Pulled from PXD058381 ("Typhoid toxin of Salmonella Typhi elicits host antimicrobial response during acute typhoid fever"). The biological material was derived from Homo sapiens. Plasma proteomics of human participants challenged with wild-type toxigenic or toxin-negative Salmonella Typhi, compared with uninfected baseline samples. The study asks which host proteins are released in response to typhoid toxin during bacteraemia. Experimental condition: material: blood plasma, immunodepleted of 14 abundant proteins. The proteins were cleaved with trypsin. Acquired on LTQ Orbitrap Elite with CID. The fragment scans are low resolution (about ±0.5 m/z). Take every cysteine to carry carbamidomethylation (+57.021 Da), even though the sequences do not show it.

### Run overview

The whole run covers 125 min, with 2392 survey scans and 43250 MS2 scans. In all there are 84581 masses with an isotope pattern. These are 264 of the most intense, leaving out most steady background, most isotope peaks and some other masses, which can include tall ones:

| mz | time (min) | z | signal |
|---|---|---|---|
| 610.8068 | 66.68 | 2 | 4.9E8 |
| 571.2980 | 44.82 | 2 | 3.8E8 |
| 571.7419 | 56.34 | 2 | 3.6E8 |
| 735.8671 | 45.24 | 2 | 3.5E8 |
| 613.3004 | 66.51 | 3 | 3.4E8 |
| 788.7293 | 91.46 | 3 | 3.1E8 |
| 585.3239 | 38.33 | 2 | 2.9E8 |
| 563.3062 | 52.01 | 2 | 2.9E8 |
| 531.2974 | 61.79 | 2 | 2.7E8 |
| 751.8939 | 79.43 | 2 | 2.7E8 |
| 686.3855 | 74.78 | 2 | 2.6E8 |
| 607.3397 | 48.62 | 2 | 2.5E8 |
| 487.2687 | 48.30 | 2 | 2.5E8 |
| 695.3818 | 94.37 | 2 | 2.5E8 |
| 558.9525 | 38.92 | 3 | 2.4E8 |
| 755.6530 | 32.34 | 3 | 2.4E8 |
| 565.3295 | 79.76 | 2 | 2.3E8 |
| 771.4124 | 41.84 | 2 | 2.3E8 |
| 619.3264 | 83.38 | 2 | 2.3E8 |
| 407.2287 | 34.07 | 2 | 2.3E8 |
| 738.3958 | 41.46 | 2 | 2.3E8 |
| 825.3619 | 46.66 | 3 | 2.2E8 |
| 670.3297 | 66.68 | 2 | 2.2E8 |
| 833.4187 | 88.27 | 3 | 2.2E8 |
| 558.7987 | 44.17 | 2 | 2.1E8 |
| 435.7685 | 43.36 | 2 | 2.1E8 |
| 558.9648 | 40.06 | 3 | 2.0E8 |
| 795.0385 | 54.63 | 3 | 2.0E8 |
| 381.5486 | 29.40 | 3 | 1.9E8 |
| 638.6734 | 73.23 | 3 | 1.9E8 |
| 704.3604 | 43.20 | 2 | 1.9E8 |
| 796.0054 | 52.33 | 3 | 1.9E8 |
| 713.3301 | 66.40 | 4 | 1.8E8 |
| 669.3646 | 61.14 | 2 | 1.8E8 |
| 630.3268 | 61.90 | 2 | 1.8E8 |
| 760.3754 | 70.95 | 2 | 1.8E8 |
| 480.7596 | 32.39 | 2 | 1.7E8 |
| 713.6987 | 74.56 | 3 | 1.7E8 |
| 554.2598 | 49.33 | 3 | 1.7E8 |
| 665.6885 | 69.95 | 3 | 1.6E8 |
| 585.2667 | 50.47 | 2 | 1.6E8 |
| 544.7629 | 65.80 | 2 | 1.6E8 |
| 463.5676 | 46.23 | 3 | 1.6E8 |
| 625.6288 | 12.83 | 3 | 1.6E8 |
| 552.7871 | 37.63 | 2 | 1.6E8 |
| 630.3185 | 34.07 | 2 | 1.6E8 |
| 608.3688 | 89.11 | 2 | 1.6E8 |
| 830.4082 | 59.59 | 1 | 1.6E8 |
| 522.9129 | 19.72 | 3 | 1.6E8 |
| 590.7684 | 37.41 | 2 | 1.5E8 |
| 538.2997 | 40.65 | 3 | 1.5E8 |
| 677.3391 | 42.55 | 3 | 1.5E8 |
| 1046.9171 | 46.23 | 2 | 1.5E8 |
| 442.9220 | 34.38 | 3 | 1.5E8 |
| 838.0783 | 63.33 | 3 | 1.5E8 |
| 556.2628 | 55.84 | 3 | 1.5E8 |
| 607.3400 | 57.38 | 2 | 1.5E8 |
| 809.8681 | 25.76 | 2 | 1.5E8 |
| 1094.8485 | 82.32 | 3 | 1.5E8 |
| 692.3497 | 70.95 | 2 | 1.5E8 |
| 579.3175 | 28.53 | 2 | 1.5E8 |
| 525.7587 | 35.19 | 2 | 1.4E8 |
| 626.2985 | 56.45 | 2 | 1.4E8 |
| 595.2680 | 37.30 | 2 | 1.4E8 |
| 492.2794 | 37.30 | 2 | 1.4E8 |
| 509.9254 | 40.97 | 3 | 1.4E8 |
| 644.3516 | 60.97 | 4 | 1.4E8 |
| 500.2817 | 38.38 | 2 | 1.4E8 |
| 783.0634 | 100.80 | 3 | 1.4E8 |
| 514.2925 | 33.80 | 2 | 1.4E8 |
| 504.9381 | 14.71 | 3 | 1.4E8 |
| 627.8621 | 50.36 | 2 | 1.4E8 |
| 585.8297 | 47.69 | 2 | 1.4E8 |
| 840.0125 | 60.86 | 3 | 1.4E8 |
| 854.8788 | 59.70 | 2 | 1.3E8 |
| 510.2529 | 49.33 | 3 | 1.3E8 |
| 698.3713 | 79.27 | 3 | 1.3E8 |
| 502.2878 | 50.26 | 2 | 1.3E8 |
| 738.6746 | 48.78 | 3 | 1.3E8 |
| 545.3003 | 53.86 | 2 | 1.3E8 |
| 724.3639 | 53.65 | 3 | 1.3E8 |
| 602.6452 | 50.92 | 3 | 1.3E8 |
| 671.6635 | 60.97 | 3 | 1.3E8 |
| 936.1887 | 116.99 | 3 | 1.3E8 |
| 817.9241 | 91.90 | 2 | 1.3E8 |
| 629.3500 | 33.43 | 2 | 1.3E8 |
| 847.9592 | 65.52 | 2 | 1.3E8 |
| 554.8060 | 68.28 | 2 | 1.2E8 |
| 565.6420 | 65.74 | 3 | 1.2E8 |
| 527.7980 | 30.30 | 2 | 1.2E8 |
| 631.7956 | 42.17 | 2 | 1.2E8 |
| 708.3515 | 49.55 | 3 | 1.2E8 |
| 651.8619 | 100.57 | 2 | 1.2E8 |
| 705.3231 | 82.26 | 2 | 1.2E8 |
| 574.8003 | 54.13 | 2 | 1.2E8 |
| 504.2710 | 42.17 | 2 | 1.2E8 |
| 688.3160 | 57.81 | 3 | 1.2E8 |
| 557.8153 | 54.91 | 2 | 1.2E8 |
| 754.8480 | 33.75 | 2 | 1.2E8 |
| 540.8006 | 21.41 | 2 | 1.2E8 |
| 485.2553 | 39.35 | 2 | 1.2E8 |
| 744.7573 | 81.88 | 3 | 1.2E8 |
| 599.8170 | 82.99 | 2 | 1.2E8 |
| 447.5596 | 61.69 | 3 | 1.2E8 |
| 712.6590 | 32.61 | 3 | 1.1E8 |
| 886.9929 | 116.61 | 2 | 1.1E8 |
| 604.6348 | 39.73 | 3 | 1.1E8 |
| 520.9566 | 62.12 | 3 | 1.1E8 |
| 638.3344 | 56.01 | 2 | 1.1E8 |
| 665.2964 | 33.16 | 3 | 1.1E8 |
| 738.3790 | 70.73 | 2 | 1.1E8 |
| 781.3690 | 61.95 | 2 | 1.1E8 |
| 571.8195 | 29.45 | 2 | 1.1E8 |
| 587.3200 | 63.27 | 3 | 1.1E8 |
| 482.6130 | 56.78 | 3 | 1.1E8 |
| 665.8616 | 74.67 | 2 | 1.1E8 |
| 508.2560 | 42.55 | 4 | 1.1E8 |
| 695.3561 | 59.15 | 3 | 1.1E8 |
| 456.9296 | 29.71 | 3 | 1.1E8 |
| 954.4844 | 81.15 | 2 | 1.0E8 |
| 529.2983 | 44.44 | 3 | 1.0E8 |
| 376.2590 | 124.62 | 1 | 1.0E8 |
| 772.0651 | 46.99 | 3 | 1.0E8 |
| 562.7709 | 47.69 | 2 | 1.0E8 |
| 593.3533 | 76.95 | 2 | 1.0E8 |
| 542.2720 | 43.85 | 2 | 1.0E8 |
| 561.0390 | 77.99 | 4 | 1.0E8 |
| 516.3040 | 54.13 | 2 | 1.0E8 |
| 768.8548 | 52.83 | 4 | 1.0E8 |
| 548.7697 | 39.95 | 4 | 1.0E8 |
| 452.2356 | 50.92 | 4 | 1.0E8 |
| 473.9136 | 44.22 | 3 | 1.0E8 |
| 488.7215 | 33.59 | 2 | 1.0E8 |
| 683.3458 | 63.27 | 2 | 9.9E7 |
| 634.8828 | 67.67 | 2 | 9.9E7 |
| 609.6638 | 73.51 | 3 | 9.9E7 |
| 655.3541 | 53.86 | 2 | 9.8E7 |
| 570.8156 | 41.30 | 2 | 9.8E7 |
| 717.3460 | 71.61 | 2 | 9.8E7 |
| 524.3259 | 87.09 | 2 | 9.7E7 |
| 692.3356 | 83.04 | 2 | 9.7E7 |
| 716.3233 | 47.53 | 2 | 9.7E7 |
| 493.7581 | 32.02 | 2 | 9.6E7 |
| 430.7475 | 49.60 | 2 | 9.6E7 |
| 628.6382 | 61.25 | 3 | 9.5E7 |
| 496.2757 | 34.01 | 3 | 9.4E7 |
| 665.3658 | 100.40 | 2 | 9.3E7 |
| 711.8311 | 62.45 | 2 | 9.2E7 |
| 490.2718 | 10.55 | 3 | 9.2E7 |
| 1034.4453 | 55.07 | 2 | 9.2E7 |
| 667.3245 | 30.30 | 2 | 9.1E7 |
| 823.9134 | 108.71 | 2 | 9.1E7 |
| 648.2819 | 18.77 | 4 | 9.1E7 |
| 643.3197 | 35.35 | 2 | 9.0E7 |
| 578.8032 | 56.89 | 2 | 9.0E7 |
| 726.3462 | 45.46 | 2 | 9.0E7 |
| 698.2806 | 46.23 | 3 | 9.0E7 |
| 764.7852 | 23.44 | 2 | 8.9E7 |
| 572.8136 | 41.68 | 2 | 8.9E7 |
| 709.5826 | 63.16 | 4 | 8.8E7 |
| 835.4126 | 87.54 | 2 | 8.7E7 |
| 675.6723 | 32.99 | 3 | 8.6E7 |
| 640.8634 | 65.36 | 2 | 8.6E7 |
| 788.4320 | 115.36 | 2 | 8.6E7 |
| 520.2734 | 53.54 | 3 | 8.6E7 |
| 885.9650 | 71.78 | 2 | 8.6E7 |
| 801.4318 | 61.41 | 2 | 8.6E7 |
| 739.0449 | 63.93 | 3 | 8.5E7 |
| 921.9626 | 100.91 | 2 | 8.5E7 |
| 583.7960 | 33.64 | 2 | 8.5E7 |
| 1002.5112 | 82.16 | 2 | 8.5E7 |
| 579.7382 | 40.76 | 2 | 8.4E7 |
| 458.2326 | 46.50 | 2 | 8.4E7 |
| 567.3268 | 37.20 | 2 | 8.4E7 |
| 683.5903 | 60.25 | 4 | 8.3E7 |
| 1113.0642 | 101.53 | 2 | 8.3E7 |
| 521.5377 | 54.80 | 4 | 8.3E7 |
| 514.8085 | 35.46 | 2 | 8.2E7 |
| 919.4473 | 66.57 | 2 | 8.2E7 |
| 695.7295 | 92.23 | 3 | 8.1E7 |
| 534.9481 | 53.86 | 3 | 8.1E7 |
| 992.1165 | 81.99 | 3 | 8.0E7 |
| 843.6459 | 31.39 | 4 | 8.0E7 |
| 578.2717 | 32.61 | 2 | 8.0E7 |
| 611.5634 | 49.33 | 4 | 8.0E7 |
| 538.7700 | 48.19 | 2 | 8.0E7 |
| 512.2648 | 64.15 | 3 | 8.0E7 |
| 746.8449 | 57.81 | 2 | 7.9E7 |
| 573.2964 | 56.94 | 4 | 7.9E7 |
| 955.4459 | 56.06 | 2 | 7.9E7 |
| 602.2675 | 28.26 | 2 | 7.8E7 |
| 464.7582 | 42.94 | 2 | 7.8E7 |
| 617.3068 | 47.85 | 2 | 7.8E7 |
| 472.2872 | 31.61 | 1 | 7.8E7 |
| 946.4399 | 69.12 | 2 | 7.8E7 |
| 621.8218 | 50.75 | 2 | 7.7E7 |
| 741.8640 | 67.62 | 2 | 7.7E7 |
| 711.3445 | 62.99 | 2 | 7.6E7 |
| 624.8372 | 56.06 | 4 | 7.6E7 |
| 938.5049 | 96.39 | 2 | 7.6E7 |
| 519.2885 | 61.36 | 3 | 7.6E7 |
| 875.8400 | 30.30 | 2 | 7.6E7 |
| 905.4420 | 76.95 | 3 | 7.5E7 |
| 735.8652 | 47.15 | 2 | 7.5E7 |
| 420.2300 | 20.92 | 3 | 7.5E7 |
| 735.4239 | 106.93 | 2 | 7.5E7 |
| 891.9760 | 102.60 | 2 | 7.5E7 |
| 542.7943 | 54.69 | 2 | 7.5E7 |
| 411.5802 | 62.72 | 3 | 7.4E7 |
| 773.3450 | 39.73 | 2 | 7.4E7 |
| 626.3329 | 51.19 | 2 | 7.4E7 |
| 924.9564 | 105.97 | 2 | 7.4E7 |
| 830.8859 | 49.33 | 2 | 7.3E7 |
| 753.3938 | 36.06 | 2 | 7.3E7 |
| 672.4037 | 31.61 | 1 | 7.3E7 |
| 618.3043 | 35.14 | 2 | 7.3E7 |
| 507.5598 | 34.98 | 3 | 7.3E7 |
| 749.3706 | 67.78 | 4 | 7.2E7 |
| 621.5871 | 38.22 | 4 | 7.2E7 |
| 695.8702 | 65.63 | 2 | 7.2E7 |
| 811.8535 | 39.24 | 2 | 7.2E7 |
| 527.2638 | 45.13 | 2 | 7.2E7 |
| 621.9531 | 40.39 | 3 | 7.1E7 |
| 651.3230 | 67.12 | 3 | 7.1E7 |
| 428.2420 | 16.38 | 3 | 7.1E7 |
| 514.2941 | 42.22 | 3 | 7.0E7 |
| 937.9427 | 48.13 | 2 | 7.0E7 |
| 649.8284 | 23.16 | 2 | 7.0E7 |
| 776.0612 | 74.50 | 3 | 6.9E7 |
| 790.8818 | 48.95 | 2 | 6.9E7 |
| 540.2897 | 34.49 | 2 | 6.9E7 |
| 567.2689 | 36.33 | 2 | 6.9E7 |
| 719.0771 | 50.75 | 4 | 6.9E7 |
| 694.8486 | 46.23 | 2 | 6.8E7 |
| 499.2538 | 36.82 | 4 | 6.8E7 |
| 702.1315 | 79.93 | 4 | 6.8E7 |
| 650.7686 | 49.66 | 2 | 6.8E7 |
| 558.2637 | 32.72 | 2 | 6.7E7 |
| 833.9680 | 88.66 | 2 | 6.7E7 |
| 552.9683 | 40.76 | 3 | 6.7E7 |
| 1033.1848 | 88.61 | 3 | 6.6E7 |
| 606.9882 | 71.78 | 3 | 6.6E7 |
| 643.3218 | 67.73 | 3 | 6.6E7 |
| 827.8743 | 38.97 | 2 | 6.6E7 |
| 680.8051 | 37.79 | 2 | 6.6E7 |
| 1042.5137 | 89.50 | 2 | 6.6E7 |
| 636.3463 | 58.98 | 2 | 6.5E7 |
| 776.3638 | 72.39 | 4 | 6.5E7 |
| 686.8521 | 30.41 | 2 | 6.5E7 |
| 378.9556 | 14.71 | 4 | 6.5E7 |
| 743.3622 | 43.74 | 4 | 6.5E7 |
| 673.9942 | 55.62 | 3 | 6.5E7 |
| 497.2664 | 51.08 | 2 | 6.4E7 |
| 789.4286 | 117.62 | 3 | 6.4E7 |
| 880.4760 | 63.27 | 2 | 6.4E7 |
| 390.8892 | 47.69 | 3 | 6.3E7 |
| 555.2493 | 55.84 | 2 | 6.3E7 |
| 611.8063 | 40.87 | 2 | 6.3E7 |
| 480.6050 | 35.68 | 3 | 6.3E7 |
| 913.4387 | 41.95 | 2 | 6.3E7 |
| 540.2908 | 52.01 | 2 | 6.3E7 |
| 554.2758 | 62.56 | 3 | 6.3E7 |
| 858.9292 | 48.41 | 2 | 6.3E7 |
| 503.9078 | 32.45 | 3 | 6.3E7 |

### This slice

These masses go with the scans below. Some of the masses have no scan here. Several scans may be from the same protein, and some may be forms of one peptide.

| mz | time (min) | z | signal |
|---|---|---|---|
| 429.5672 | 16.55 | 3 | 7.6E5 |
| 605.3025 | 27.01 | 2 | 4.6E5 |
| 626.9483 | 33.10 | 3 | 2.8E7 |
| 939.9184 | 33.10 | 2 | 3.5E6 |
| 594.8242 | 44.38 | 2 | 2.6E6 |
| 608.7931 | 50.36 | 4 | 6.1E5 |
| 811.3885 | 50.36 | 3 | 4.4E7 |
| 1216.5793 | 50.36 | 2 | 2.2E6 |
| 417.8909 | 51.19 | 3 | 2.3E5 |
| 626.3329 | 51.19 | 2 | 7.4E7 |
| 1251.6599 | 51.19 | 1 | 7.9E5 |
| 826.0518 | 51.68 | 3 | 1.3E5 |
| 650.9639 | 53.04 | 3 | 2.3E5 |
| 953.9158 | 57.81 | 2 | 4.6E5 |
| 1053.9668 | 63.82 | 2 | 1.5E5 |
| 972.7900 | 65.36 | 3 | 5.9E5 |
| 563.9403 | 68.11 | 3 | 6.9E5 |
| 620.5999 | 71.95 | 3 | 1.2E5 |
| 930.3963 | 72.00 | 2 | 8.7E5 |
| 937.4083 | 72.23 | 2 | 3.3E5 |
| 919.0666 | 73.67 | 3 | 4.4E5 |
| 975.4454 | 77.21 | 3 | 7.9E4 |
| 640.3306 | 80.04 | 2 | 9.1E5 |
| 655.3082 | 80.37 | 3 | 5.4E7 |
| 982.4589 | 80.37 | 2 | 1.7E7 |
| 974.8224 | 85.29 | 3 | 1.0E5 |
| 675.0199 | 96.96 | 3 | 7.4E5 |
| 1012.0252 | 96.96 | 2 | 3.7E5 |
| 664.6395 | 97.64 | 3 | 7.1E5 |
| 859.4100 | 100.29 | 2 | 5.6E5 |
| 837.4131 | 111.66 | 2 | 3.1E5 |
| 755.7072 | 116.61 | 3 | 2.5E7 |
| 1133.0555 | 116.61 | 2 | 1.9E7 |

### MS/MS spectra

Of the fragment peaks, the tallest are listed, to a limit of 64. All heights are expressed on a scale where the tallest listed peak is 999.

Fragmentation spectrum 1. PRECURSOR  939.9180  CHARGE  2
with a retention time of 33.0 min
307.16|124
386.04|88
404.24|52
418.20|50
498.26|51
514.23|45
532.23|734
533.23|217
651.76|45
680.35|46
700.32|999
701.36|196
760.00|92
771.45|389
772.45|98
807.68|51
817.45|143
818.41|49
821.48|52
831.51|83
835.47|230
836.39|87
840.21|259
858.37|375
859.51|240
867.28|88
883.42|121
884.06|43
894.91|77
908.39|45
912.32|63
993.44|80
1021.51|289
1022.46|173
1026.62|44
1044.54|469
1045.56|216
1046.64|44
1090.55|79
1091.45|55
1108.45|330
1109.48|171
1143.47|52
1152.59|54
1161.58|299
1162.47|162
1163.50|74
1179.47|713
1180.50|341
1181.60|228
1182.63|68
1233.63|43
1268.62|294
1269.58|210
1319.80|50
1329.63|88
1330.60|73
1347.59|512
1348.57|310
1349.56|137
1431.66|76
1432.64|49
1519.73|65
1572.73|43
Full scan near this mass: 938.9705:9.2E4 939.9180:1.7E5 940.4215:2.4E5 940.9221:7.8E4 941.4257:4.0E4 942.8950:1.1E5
Ranked matches:
* LSCSYSHWSAPAPQCK (0.99)
Source protein: C4b-binding protein alpha chain (C4BPA, P04003)
Annotation: 307.16 is y2, 418.20 is y3-NH3, 514.23 is y4-H2O, 532.23 is y4, 533.23 is y4 iso1, 680.35 is b6-H2O, 700.32 is y6, 701.36 is y6 iso1, 760.00 is y13(2+), 771.45 is y7, 772.45 is y7 iso1, 817.45 is b7-H2O, 818.41 is b7-H2O iso1, 835.47 is b7, 836.39 is b7 iso1, 840.21 is y14(2+), 858.37 is y8, 859.51 is y8 iso1, 883.42 is y15(2+), 993.44 is a8, 1021.51 is b8, 1022.46 is b8 iso1, 1026.62 is y9-H2O, 1044.54 is y9, 1045.56 is y9 iso1, 1090.55 is b9-H2O, 1091.45 is b9-H2O iso1, 1108.45 is b9, 1109.48 is b9 iso1, 1161.58 is b10-H2O, 1162.47 is b10-H2O iso1, 1179.47 is b10, 1180.50 is b10 iso1, 1181.60 is y10, 1182.63 is y10 iso1, 1268.62 is y11, 1269.58 is y11 iso1, 1329.63 is b12-H2O, 1347.59 is b12, 1348.57 is b12 iso1, 1431.66 is y12, 1432.64 is y12 iso1, 1572.73 is b14

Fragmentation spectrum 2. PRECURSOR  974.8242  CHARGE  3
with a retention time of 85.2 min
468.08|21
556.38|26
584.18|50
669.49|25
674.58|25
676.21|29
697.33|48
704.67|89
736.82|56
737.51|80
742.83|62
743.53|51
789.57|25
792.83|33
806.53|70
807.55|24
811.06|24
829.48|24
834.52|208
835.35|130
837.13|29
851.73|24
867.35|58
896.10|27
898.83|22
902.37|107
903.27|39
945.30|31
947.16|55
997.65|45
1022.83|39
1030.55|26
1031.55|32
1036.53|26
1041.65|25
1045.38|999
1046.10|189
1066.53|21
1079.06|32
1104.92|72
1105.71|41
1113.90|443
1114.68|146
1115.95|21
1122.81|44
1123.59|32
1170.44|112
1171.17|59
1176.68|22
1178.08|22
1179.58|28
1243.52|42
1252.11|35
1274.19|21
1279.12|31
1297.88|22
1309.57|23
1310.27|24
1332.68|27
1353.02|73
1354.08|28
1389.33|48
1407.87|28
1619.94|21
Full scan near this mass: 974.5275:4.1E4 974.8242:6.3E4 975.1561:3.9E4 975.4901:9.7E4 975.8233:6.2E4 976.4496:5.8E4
Ranked matches:
* AFSDYIHPVCLPDRETAASLLQAGYK (0.99)
Source protein: Prothrombin (F2, P00734)
Annotation: 584.18 is b5, 704.67 is y13(2+), 834.52 is b7, 835.35 is b7 iso1, 902.37 is y24(3+), 947.16 is y17(2+), 1030.55 is b9, 1045.38 is y19(2+), 1113.90 is y20(2+), 1170.44 is y21(2+) or b21-H2O(2+), 1353.02 is y24(2+), 1407.87 is y13, 1619.94 is y15

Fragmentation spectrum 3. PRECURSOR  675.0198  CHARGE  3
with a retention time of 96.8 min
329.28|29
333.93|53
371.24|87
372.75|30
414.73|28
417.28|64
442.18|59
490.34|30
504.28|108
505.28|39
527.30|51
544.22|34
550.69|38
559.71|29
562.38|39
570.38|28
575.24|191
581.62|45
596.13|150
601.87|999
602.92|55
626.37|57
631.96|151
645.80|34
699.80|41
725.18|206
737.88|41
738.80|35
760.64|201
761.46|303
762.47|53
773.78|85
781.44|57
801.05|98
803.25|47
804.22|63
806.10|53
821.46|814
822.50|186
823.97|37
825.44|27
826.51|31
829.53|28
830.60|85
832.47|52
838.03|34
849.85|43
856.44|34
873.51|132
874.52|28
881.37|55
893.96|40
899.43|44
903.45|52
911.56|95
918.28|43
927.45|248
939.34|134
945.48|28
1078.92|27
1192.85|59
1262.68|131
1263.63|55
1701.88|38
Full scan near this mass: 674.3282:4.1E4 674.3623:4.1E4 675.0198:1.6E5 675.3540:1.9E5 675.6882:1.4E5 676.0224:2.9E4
Ranked matches:
* (fo)-LAVTTHGLPCLAWASAQAK (0.85)
Source protein: Prothrombin (F2, P00734)
Annotation: 329.28 is y3-NH3, 417.28 is y4, 504.28 is y5, 505.28 is y5 iso1, 575.24 is y6, 596.13 is b11(2+), 601.87 is y11(2+), 631.96 is b12(2+), 725.18 is b13(2+), 760.64 is b14(2+), 761.46 is y7, 762.47 is y7 iso1, 806.10 is y15(2+), 821.46 is b8, 822.50 is b8 iso1, 830.60 is b16-H2O(2+), 832.47 is y8, 856.44 is y16(2+), 903.45 is b17(2+), 927.45 is y9-H2O, 939.34 is b18(2+), 945.48 is y9, 1262.68 is b12, 1263.63 is b12 iso1

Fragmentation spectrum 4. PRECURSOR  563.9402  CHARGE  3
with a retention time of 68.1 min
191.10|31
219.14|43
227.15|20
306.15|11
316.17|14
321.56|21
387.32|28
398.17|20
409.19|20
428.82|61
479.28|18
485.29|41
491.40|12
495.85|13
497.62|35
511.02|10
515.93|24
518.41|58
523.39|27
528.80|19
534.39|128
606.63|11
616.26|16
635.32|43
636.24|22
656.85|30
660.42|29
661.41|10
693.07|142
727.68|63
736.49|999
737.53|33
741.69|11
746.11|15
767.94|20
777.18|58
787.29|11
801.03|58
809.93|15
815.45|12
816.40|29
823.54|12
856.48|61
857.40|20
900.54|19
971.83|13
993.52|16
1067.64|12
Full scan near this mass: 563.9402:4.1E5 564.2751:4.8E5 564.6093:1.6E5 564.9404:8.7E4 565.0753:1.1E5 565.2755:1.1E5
Relative to scan 2, the neutral mass is about 1232.65 Da lighter. Shifted by that mass, divided by the ion's charge: scan 2's y15 to 387.32 (y3 here), y19(2+) to 428.82 (y7(2+) here), y20(2+) to 497.62 (y8(2+) here), y24(2+) to 736.49 (y12(2+) here).
Ranked matches:
* AFSDYIHPVCLPDR (0.99)
Source protein: Prothrombin (F2, P00734)
Annotation: 191.10 is a2, 219.14 is b2, 387.32 is y3, 428.82 is y7(2+), 497.62 is y8(2+), 515.93 is b9(2+), 534.39 is y13-H2O(3+), 635.32 is y10(2+), 660.42 is y5, 661.41 is y5 iso1, 693.07 is y11(2+), 736.49 is y12(2+), 801.03 is y13-H2O(2+), 816.40 is b7-H2O, 856.48 is y7, 857.40 is y7 iso1

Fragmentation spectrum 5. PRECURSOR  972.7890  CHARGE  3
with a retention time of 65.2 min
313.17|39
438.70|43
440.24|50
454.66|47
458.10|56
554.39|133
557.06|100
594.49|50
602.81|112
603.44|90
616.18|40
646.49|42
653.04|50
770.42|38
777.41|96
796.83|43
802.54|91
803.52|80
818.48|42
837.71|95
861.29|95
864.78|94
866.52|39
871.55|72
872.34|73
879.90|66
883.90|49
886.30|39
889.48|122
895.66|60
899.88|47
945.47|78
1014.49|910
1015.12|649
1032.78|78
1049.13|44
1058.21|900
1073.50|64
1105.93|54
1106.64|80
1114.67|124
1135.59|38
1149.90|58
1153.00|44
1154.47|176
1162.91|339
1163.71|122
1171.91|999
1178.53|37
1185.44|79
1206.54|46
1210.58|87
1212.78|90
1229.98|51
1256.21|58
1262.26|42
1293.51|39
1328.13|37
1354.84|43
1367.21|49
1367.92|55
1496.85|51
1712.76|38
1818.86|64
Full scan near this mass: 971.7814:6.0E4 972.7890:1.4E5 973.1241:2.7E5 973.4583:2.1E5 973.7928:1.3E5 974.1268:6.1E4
Ranked matches:
* (fo)-SEGSSVNLSPPLEQCVPDRGQQYQGR (0.30)
Source protein: Prothrombin (F2, P00734), if the peptide is right
Annotation: 458.10 is b5-H2O, 554.39 is y9(2+), 557.06 is b6-H2O, 602.81 is y10(2+), 802.54 is b8, 818.48 is y7-H2O, 861.29 is y14(2+) or a9, 889.48 is b9, 1014.49 is y17(2+), 1049.13 is y18-H2O(2+), 1058.21 is y18(2+), 1114.67 is y19(2+), 1162.91 is y20-H2O(2+) or y20-NH3(2+), 1171.91 is y20(2+), 1178.53 is b12-H2O, 1712.76 is b16

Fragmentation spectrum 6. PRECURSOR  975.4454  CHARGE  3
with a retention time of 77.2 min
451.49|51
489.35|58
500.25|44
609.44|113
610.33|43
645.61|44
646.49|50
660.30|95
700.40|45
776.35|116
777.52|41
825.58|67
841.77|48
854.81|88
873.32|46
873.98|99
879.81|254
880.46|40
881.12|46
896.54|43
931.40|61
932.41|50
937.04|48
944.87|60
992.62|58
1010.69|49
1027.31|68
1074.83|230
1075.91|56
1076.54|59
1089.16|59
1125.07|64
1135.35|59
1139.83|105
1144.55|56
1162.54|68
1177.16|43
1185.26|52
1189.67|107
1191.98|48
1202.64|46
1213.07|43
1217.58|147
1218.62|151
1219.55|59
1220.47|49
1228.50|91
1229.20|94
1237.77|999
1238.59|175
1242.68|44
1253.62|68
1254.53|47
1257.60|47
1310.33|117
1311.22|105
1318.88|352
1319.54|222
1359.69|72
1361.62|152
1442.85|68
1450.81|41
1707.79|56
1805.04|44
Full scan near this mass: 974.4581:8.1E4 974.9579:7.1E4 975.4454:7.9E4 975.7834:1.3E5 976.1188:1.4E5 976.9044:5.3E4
Ranked matches:
* TWYPEVPKCEWETPEGCEQ(deam)VLTGK (0.80)
Source protein: C4b-binding protein alpha chain (C4BPA, P04003), if the peptide is right
Annotation: 500.25 is y5-NH3, 646.49 is y6, 660.30 is y12(2+), 776.35 is b6, 777.52 is b6 iso1, 873.32 is b7, 879.81 is y22(3+), 992.62 is y9, 1074.83 is y18(2+), 1139.83 is b18(2+), 1144.55 is b9-NH3, 1218.62 is y11, 1219.55 is y11 iso1, 1228.50 is y21-H2O(2+), 1237.77 is y21(2+), 1310.33 is y22-H2O(2+) or b21(2+), 1318.88 is y22(2+), 1319.54 is y12

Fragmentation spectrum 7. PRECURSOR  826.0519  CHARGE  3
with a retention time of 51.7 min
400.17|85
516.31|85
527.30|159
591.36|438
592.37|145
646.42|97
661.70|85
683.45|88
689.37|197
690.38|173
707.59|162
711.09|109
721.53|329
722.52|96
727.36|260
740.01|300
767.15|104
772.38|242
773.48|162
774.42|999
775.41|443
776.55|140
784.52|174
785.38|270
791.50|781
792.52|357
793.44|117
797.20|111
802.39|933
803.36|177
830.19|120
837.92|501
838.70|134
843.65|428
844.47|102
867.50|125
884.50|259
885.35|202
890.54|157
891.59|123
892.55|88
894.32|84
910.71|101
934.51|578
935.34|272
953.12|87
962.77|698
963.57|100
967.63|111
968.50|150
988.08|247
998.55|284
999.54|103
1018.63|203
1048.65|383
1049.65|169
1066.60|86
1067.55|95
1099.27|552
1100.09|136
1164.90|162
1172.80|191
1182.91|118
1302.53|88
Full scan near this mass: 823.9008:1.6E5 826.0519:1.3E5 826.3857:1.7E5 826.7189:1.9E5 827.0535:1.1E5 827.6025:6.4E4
Ranked matches:
* (fo)-RQECSIPVCGQDQVTVAM(ox)TPR (0.35)
Source protein: Prothrombin (F2, P00734), if the peptide is right
Annotation: 591.36 is y5, 592.37 is y5 iso1, 689.37 is b5, 690.38 is y6, 740.01 is y13(2+), 774.42 is y7-NH3 or a6, 791.50 is y7, 792.52 is y7 iso1, 802.39 is b6, 803.36 is b6 iso1, 837.92 is y15(2+), 843.65 is b14(2+), 890.54 is y8, 934.51 is b16-H2O(2+), 998.55 is b8, 999.54 is b8 iso1, 1018.63 is y9

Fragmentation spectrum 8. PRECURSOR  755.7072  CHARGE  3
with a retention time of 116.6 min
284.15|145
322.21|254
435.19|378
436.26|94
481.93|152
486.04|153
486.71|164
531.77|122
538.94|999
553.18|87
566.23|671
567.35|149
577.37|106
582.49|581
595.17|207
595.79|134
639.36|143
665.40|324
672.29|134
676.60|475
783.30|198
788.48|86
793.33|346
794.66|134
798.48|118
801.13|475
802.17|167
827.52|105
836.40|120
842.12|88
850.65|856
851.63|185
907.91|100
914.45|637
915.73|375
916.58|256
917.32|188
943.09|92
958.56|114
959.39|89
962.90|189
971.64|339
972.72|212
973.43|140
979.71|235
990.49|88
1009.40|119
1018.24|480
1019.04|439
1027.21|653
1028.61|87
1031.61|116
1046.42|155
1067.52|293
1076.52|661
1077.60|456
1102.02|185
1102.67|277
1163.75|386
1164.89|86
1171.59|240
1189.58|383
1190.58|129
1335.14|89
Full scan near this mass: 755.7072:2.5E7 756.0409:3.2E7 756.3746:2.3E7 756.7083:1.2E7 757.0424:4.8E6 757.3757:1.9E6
Ranked matches:
* IVEGSDAEIGMSPWQVMLFR (0.99)
Source protein: Prothrombin (F2, P00734)
Annotation: 322.21 is y2, 435.19 is y3, 436.26 is y3 iso1, 486.71 is b10(2+), 538.94 is y8(2+), 566.23 is y4, 567.35 is y4 iso1, 582.49 is y9(2+), 595.17 is b12(2+), 665.40 is y5, 672.29 is b7, 676.60 is y11(2+), 783.30 is b8-H2O, 793.33 is y6, 801.13 is b15(2+), 850.65 is b16(2+), 914.45 is b9, 915.73 is b17(2+), 962.90 is y17(2+), 971.64 is b10, 979.71 is y7, 1027.21 is y18(2+), 1046.42 is b19(2+), 1076.52 is y8 or y19(2+), 1102.67 is b11, 1163.75 is y9, 1164.89 is y9 iso1, 1171.59 is b12-H2O, 1189.58 is b12, 1190.58 is b12 iso1

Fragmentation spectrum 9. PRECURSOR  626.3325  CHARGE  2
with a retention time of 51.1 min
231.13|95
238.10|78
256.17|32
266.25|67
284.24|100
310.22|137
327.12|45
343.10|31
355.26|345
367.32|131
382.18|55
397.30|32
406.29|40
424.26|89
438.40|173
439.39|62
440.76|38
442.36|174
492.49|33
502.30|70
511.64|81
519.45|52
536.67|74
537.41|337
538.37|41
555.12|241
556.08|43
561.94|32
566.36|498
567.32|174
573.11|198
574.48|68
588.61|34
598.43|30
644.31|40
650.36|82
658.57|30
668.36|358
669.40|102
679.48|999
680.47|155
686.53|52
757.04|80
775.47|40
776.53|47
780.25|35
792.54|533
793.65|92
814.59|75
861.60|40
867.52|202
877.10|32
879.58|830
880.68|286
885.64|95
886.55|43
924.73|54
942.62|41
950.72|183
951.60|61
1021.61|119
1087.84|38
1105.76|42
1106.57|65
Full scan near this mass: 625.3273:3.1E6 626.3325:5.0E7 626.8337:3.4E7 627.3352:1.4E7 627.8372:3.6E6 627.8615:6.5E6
Ranked matches:
* ETAASLLQAGYK (0.99)
Source protein: Prothrombin (F2, P00734)
Annotation: 231.13 is b2, 284.24 is b3-H2O, 310.22 is y2, 355.26 is b4-H2O, 367.32 is y3, 438.40 is y4, 439.39 is y4 iso1, 442.36 is b5-H2O, 511.64 is y10(2+), 561.94 is y11(2+), 566.36 is y5, 567.32 is y5 iso1, 668.36 is b7-H2O, 669.40 is b7-H2O iso1, 679.48 is y6, 680.47 is y6 iso1, 686.53 is b7, 775.47 is y7-NH3, 792.54 is y7, 793.65 is y7 iso1, 814.59 is b8, 861.60 is y8-H2O, 867.52 is b9-H2O, 879.58 is y8, 880.68 is y8 iso1, 885.64 is b9, 886.55 is b9 iso1, 942.62 is b10, 950.72 is y9, 951.60 is y9 iso1, 1021.61 is y10

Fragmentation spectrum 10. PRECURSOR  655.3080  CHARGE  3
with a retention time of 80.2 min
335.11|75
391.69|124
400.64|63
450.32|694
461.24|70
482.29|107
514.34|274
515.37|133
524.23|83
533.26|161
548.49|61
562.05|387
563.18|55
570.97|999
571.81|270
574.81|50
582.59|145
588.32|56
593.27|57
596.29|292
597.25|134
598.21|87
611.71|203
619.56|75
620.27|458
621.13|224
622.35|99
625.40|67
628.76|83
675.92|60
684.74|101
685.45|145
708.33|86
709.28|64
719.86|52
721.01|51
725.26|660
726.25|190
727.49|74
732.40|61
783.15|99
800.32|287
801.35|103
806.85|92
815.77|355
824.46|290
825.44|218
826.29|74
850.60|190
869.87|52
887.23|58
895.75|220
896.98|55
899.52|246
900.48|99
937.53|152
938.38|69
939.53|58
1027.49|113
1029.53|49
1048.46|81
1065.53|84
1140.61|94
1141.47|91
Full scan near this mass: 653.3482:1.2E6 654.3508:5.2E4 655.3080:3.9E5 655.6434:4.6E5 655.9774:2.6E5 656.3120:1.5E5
Ranked matches:
* HQDFNSAVQLVENFCR (0.99)
Source protein: Prothrombin (F2, P00734)
Annotation: 335.11 is y2, 400.64 is b7(2+), 450.32 is b8(2+), 482.29 is y3, 514.34 is b9(2+), 533.26 is y8(2+), 562.05 is b10-H2O(2+), 570.97 is b10(2+), 596.29 is y4, 597.25 is y4 iso1, 620.27 is b11(2+), 675.92 is b12-H2O(2+), 684.74 is b12(2+), 708.33 is y5-NH3, 725.26 is y5, 726.25 is y5 iso1, 800.32 is b7, 801.35 is b7 iso1, 815.77 is b14(2+), 824.46 is y6, 895.75 is b15(2+), 899.52 is b8, 900.48 is b8 iso1, 937.53 is y7, 938.38 is y7 iso1, 1027.49 is b9, 1065.53 is y8, 1140.61 is b10

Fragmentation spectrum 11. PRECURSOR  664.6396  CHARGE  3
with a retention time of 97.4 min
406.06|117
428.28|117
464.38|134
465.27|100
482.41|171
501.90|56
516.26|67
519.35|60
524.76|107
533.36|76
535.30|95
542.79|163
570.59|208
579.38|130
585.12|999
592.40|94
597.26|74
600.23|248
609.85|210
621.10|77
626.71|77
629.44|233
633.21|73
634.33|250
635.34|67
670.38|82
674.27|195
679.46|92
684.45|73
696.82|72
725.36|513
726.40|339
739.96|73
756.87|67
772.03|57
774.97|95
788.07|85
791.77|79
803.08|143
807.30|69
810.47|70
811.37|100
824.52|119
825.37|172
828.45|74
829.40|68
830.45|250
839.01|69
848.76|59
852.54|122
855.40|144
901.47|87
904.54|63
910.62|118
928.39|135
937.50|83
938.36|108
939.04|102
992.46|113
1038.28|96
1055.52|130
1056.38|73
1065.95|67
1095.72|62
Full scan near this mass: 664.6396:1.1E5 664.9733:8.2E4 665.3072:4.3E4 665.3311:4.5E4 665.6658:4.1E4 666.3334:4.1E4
Compared with scan 10, this peptide measures about 27.99 Da heavier. Shared peaks include scan 10's y3, y5, y6, y7 and y8(2+). Moved by the same mass, divided by the ion's charge: that scan's b7 to 828.45, b9 to 1055.52, b10(2+) to 585.12, b11(2+) to 634.33.
Ranked matches:
* (fo)-HQDFNSAVQLVENFCR (0.80)
Source protein: Prothrombin (F2, P00734), if the peptide is right
Annotation: 464.38 is b8(2+) or y3-H2O, 482.41 is y3, 533.36 is y8(2+), 579.38 is y4-NH3, 585.12 is b10(2+), 634.33 is b11(2+), 670.38 is b5, 725.36 is y5, 810.47 is b7-H2O, 811.37 is b7-NH3, 824.52 is y6, 828.45 is b7, 937.50 is y7, 1055.52 is b9, 1056.38 is b9 iso1

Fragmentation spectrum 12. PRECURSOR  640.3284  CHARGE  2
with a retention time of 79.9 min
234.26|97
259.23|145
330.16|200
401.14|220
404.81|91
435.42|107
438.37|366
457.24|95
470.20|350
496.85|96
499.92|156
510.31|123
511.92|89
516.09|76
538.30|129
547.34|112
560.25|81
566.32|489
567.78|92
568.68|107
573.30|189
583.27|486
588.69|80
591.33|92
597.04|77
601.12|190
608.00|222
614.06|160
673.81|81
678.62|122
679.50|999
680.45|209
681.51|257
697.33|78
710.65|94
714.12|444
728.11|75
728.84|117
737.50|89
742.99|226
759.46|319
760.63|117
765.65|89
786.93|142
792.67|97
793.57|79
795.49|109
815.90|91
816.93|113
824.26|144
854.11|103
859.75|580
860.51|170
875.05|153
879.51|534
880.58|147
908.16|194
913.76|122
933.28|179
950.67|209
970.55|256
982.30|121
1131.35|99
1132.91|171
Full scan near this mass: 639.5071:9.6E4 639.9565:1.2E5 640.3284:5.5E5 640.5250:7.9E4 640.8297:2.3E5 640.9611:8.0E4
Against scan 9, this peptide measures about 27.99 Da heavier. Shared peaks include that scan's y4, y5, y6, y7, y8 and y9. Moved by the same mass: scan 9's b2 to 259.23, b10 to 970.55.
Ranked matches:
* (fo)-ETAASLLQAGYK (0.90)
Source protein: Prothrombin (F2, P00734)
Annotation: 259.23 is b2, 330.16 is b3, 401.14 is b4, 438.37 is y4, 470.20 is b5-H2O, 566.32 is y5, 583.27 is b6-H2O, 601.12 is b6, 679.50 is y6, 680.45 is y6 iso1, 697.33 is b7-NH3, 792.67 is y7, 879.51 is y8, 880.58 is y8 iso1, 950.67 is y9, 970.55 is b10

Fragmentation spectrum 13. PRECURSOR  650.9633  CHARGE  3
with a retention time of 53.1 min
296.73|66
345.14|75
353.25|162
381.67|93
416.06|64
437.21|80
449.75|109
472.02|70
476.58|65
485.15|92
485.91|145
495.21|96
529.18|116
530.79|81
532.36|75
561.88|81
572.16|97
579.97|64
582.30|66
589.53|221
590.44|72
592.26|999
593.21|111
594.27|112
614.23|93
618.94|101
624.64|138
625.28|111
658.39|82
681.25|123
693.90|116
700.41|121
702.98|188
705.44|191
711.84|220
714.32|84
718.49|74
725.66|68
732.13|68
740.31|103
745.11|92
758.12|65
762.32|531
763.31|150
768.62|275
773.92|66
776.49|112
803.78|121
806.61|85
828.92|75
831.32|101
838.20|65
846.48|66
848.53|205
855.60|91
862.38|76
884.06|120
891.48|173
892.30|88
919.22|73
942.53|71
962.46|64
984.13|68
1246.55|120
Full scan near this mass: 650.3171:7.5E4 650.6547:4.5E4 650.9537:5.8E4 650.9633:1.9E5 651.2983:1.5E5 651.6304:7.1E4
Ranked matches:
* LAACLEGNCAEGLGT(-h2o)NYR (0.85)
Source protein: Prothrombin (F2, P00734)
Annotation: 296.73 is y5(2+), 353.25 is y6(2+), 381.67 is y7(2+), 416.06 is b4, 495.21 is b9(2+), 529.18 is b5, 530.79 is b10(2+), 561.88 is y10(2+), 592.26 is y5, 593.21 is y5 iso1, 618.94 is y11(2+), 658.39 is b6, 702.98 is y13-H2O(2+), 705.44 is y6, 711.84 is y13(2+), 762.32 is y7, 763.31 is y7 iso1, 768.62 is y14(2+), 848.53 is y15(2+), 884.06 is y16(2+), 891.48 is y8, 892.30 is y8 iso1, 962.46 is y9, 1246.55 is b12

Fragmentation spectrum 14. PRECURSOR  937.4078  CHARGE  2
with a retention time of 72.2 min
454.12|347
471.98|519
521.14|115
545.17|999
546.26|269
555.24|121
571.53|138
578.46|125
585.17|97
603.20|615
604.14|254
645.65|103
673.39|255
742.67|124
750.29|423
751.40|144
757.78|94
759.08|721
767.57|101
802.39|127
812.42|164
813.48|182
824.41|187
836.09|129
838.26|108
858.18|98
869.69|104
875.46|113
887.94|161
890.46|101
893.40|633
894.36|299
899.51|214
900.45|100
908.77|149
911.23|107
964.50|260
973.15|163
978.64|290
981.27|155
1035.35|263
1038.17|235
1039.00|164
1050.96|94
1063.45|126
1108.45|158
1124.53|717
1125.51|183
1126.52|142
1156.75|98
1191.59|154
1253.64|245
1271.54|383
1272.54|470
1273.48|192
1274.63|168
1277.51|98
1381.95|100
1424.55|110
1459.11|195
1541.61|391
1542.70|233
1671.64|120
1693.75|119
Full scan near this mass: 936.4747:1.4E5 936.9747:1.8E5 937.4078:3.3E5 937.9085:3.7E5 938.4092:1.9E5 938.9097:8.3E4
Ranked matches:
* (fo)-ITDNMFCAGYKPDEGK (0.90)
Source protein: Prothrombin (F2, P00734)
Annotation: 454.12 is b4-H2O, 471.98 is b4, 545.17 is y5, 546.26 is y5 iso1, 585.17 is b5-H2O, 603.20 is b5, 604.14 is b5 iso1, 673.39 is y6, 750.29 is b6, 751.40 is b6 iso1, 759.08 is y13(2+), 836.09 is b14(2+) or y7, 875.46 is y8-H2O, 893.40 is y8, 894.36 is y8 iso1, 964.50 is y9, 981.27 is b8, 1124.53 is y10, 1125.51 is y10 iso1, 1271.54 is y11, 1541.61 is b13, 1542.70 is b13 iso1

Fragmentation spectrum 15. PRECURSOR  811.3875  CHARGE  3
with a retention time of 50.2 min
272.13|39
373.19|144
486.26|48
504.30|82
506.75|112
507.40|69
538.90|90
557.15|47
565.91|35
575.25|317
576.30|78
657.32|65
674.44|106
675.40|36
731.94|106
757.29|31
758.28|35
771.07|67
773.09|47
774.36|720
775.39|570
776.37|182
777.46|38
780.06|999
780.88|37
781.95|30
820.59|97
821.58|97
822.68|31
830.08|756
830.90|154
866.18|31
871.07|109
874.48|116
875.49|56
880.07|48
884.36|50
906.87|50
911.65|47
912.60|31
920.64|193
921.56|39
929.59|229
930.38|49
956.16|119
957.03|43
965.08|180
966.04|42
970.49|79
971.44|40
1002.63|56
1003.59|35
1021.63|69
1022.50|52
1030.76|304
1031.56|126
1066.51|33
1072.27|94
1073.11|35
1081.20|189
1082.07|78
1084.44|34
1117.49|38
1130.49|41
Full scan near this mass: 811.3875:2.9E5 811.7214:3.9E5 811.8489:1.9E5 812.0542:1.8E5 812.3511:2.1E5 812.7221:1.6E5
Ranked matches:
* RQECSIPVCGQDQVTVAMTPR (0.99)
Source protein: Prothrombin (F2, P00734)
Annotation: 272.13 is y2, 373.19 is y3, 504.30 is y4, 575.25 is y5, 576.30 is y5 iso1, 657.32 is y6-NH3, 674.44 is y6, 675.40 is y6 iso1, 731.94 is y13(2+), 774.36 is b6, 775.39 is y7, 776.37 is y7 iso1, 780.06 is b13(2+), 820.59 is b14-H2O(2+), 830.08 is y15(2+), 871.07 is b15-H2O(2+), 874.48 is y8, 875.49 is y8 iso1, 880.07 is b15(2+), 920.64 is b16-H2O(2+), 929.59 is b16(2+), 956.16 is b17-H2O(2+), 965.08 is b17(2+), 970.49 is b8, 971.44 is b8 iso1, 1002.63 is y9, 1003.59 is y9 iso1, 1030.76 is b18(2+), 1081.20 is b19(2+), 1117.49 is y10, 1130.49 is b9

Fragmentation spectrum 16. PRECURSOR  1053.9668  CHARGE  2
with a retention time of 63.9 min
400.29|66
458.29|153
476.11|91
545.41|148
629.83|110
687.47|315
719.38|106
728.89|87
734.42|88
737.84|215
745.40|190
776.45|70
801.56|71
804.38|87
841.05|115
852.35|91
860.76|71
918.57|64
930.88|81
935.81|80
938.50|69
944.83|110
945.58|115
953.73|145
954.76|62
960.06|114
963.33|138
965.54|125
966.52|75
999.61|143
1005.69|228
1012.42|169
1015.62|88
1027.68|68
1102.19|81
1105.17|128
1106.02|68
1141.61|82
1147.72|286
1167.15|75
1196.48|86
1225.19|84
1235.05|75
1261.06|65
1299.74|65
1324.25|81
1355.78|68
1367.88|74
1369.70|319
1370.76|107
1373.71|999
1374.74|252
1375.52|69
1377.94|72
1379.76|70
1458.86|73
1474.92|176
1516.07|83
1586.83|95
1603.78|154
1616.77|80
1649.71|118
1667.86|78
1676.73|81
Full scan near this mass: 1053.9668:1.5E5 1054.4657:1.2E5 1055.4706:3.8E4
Ranked matches:
* (fo)-CEWETPEGCEQVLTGKR (0.80)
Source protein: C4b-binding protein alpha chain (C4BPA, P04003), if the peptide is right
Annotation: 476.11 is a3, 687.47 is y12(2+), 734.42 is b5, 737.84 is y13(2+), 801.56 is y7, 960.06 is y16(2+), 1147.72 is y10, 1355.78 is y12-H2O, 1373.71 is y12, 1374.74 is y12 iso1, 1474.92 is y13, 1586.83 is y14-NH3, 1603.78 is y14

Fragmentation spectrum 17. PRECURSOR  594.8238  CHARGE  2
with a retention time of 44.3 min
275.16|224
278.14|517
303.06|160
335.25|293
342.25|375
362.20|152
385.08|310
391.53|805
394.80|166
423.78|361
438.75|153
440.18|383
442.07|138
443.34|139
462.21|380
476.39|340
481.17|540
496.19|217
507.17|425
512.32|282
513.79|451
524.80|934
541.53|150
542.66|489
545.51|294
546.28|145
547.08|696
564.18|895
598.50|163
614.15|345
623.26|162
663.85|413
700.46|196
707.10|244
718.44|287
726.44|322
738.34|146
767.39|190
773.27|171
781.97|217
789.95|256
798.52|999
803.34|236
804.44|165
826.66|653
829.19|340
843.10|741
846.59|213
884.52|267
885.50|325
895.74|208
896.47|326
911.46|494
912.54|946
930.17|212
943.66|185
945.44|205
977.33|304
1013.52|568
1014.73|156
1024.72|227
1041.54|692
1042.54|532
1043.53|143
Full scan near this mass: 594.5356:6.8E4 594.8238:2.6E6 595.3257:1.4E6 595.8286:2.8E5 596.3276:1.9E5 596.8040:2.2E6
Ranked matches:
* NLDRDIALMK (0.99)
Source protein: Prothrombin (F2, P00734)
Annotation: 278.14 is y2, 423.78 is y7(2+), 462.21 is y4, 481.17 is y8(2+) or b4-H2O, 798.52 is b7, 846.59 is y7, 911.46 is b8

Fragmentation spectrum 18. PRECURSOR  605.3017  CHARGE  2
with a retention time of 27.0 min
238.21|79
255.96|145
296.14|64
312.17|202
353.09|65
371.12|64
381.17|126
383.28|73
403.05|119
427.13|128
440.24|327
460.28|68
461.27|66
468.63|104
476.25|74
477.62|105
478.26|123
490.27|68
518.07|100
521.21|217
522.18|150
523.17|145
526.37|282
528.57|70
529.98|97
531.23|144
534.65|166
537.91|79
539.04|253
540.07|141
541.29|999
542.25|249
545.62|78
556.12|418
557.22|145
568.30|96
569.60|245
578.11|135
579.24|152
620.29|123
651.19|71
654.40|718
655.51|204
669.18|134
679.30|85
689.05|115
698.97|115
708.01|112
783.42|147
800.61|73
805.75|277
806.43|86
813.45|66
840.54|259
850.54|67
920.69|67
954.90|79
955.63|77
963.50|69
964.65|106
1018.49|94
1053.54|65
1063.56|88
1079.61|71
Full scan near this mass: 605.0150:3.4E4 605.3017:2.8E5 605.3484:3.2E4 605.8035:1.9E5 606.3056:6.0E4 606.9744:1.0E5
Ranked matches:
* (fo)-LNNGEITQHR (0.90)
Source protein: C4b-binding protein alpha chain (C4BPA, P04003)
Annotation: 238.21 is b2-H2O, 312.17 is y2, 353.09 is b3-NH3, 383.28 is y6-H2O(2+), 427.13 is b4, 440.24 is y3, 541.29 is y4, 542.25 is y4 iso1, 556.12 is b5, 557.22 is b5 iso1, 651.19 is b6-H2O, 654.40 is y5, 655.51 is y5 iso1, 669.18 is b6, 783.42 is y6, 840.54 is y7, 1018.49 is b9-NH3

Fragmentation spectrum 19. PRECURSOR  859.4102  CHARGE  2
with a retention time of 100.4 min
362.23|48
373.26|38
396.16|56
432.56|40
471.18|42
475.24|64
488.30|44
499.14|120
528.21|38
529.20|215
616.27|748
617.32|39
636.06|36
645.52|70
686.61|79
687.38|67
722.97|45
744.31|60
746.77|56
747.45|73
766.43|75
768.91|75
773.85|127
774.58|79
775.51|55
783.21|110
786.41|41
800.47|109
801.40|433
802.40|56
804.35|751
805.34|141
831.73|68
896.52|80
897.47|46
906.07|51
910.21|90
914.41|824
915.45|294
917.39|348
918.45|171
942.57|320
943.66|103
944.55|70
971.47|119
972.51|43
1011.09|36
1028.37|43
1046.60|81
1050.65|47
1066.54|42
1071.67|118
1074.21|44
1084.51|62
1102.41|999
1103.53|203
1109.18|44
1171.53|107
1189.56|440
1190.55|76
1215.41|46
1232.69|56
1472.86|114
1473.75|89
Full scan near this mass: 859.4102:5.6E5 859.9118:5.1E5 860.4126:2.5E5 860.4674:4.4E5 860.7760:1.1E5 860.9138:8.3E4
Compared with scan 8, the neutral mass is about 547.29 Da lighter. Shared peaks include scan 8's b9, b10, b11 and b12. Moved by the same mass: that scan's y9 to 616.27 (y5 here).
Ranked matches:
* IVEGSDAEIGMSPWQV (0.99)
Source protein: Prothrombin (F2, P00734)
Annotation: 529.20 is y4, 616.27 is y5, 617.32 is y5 iso1, 747.45 is y6, 783.21 is b8-H2O, 786.41 is y7-H2O, 801.40 is b8, 802.40 is b8 iso1, 804.35 is y7, 805.34 is y7 iso1, 896.52 is b9-H2O, 897.47 is b9-H2O iso1, 914.41 is b9, 915.45 is b9 iso1, 917.39 is y8, 918.45 is y8 iso1, 971.47 is b10, 972.51 is b10 iso1, 1028.37 is y9-H2O, 1046.60 is y9, 1084.51 is b11-H2O, 1102.41 is b11, 1103.53 is b11 iso1, 1171.53 is b12-H2O, 1189.56 is b12, 1190.55 is b12 iso1

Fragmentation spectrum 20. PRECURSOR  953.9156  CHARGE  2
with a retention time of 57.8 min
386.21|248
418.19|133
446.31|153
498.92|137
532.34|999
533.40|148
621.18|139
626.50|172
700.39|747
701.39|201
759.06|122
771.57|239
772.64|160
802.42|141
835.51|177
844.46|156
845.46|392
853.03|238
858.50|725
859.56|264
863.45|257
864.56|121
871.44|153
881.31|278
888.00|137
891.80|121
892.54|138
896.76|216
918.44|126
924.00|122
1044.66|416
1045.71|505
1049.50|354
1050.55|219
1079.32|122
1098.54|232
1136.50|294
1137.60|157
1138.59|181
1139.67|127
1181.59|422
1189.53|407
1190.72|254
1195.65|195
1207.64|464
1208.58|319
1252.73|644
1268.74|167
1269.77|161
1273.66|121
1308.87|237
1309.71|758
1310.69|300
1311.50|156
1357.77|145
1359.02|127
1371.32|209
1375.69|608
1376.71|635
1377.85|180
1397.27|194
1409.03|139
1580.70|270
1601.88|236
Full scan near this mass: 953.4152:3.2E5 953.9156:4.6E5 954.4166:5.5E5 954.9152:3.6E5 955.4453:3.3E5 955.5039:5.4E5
Relative to scan 1, the neutral mass is about 28.00 Da heavier. Shared peaks include that scan's y4, y6, y7, y8, y9, y10 and y11. Moved by the same mass: scan 1's b7 to 863.45, b8 to 1049.50, b9 to 1136.50, b10 to 1207.64, b12 to 1375.69.
Ranked matches:
* (fo)-LSCSYSHWSAPAPQCK (0.70)
* LSCS(fo)YSHWSAPAPQCK (0.10)
* LS(fo)CSYSHWSAPAPQCK (0.10)
These differ only in where the modification sits.
Source protein: C4b-binding protein alpha chain (C4BPA, P04003)
Annotation (first sequence): 418.19 is y3-NH3, 532.34 is y4, 533.40 is y4 iso1, 700.39 is y6, 701.39 is y6 iso1, 771.57 is y7, 835.51 is a7, 845.46 is b7-H2O, 858.50 is y8, 859.56 is y8 iso1, 863.45 is b7, 864.56 is b7 iso1, 1044.66 is y9, 1049.50 is b8, 1050.55 is b8 iso1, 1136.50 is b9, 1137.60 is b9 iso1, 1181.59 is y10, 1189.53 is b10-H2O, 1190.72 is b10-H2O iso1, 1207.64 is b10, 1208.58 is b10 iso1, 1268.74 is y11, 1269.77 is y11 iso1, 1375.69 is b12, 1376.71 is b12 iso1

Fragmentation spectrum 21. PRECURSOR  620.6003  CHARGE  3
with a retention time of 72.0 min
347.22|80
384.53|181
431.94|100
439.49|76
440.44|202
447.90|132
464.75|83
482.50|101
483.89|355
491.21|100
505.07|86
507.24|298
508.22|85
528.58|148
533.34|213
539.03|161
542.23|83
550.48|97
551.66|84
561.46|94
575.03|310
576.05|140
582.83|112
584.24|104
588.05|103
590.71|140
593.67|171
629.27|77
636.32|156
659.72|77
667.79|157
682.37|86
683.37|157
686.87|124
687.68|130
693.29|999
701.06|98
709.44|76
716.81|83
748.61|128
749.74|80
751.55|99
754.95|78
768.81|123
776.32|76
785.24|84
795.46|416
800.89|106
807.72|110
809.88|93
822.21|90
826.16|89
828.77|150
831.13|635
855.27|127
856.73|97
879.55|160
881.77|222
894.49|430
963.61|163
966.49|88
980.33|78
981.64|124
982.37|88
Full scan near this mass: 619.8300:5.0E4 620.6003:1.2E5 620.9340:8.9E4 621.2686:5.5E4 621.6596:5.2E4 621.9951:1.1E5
Ranked matches:
* WYQM(ox)GIVSWGEGCDR (0.98)
Source protein: Prothrombin (F2, P00734)
Annotation: 347.22 is y6(2+), 440.44 is y7(2+), 447.90 is b7(2+), 483.89 is y8(2+), 491.21 is b8(2+), 507.24 is y4, 508.22 is y4 iso1, 533.34 is y9(2+), 584.24 is b9(2+), 636.32 is y5, 682.37 is b5, 693.29 is y6, 795.46 is b6, 894.49 is b7, 966.49 is y8

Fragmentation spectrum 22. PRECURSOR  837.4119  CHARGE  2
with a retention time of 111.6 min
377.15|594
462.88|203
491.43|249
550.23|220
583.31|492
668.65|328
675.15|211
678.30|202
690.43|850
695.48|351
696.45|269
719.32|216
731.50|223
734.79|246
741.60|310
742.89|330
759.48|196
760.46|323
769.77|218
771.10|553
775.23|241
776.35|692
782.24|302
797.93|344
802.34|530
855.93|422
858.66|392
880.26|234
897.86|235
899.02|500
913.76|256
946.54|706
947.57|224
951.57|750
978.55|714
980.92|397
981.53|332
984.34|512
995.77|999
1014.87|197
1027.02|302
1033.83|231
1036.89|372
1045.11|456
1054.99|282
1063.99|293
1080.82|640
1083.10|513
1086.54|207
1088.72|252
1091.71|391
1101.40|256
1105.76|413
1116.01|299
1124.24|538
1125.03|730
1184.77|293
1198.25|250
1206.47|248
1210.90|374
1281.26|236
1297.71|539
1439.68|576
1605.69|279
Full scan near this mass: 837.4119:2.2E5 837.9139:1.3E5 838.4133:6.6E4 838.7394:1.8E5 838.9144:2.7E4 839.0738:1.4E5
Ranked matches:
* (fo)-SPQELLCGASLISDR (0.80)
* S(fo)PQELLCGASLISDR (0.10)
These differ only in where the modification sits.
Source protein: Prothrombin (F2, P00734)
Annotation (first sequence): 377.15 is y3, 583.31 is b5, 678.30 is b6-H2O, 690.43 is y6, 731.50 is y13(2+), 978.55 is y9, 984.34 is b9, 1091.71 is y10, 1184.77 is b11, 1297.71 is b12

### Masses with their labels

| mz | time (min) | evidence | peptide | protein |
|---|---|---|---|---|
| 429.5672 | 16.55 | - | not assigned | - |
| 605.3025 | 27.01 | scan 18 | (fo)-LNNGEITQHR | C4BPA |
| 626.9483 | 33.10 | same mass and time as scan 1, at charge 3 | LSCSYSHWSAPAPQCK | C4BPA |
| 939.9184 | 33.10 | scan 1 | LSCSYSHWSAPAPQCK | C4BPA |
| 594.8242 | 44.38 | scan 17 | NLDRDIALMK | F2 |
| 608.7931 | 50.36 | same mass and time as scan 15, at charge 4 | RQECSIPVCGQDQVTVAMTPR | F2 |
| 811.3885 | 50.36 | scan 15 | RQECSIPVCGQDQVTVAMTPR | F2 |
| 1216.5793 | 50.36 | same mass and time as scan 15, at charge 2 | RQECSIPVCGQDQVTVAMTPR | F2 |
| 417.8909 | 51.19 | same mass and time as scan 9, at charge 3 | ETAASLLQAGYK | F2 |
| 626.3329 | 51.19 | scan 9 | ETAASLLQAGYK | F2 |
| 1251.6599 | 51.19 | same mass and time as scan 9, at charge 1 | ETAASLLQAGYK | F2 |
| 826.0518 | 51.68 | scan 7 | (fo)-RQECSIPVCGQDQVTVAM(ox)TPR (only a guess) | F2, if the peptide is right |
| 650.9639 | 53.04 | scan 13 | LAACLEGNCAEGLGT(-h2o)NYR | F2 |
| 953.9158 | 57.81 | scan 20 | (fo)-LSCSYSHWSAPAPQCK (site uncertain) | C4BPA |
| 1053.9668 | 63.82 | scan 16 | (fo)-CEWETPEGCEQVLTGKR (uncertain) | C4BPA, if the peptide is right |
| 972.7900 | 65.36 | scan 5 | (fo)-SEGSSVNLSPPLEQCVPDRGQQYQGR (only a guess) | F2, if the peptide is right |
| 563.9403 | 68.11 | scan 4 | AFSDYIHPVCLPDR | F2 |
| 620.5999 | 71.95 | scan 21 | WYQM(ox)GIVSWGEGCDR | F2 |
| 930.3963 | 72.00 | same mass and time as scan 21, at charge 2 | WYQM(ox)GIVSWGEGCDR | F2 |
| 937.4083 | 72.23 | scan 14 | (fo)-ITDNMFCAGYKPDEGK | F2 |
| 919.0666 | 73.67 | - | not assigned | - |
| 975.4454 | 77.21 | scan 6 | TWYPEVPKCEWETPEGCEQ(deam)VLTGK (uncertain) | C4BPA, if the peptide is right |
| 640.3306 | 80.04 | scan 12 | (fo)-ETAASLLQAGYK | F2 |
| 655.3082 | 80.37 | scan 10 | HQDFNSAVQLVENFCR | F2 |
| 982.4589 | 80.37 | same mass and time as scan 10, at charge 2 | HQDFNSAVQLVENFCR | F2 |
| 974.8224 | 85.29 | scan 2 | AFSDYIHPVCLPDRETAASLLQAGYK | F2 |
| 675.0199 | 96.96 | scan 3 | (fo)-LAVTTHGLPCLAWASAQAK | F2 |
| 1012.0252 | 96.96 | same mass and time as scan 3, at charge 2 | (fo)-LAVTTHGLPCLAWASAQAK | F2 |
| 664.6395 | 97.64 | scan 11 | (fo)-HQDFNSAVQLVENFCR (uncertain) | F2, if the peptide is right |
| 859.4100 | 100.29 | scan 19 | IVEGSDAEIGMSPWQV | F2 |
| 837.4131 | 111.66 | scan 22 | (fo)-SPQELLCGASLISDR (site uncertain) | F2 |
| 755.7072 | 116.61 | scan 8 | IVEGSDAEIGMSPWQVMLFR | F2 |
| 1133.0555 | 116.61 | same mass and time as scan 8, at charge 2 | IVEGSDAEIGMSPWQVMLFR | F2 |

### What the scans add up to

- Scans 1, 18 and 20: 2 peptides of C4b-binding protein alpha chain (C4BPA, P04003). These scans cover residues 370-379 and 466-481 of its 597 residues. Scans 6 and 16 may belong here too.
- Scans 2, 3, 4, 8, 9, 10, 12, 13, 14, 15, 17, 19, 21 and 22: 13 peptides of Prothrombin (F2, P00734). These scans cover residues 100-117, 178-198, 225-243, 248-263, 364-383, 385-399, 458-467, 473-498, 544-559 and 582-596 of its 622 residues. Scans 5, 7 and 11 may belong here too.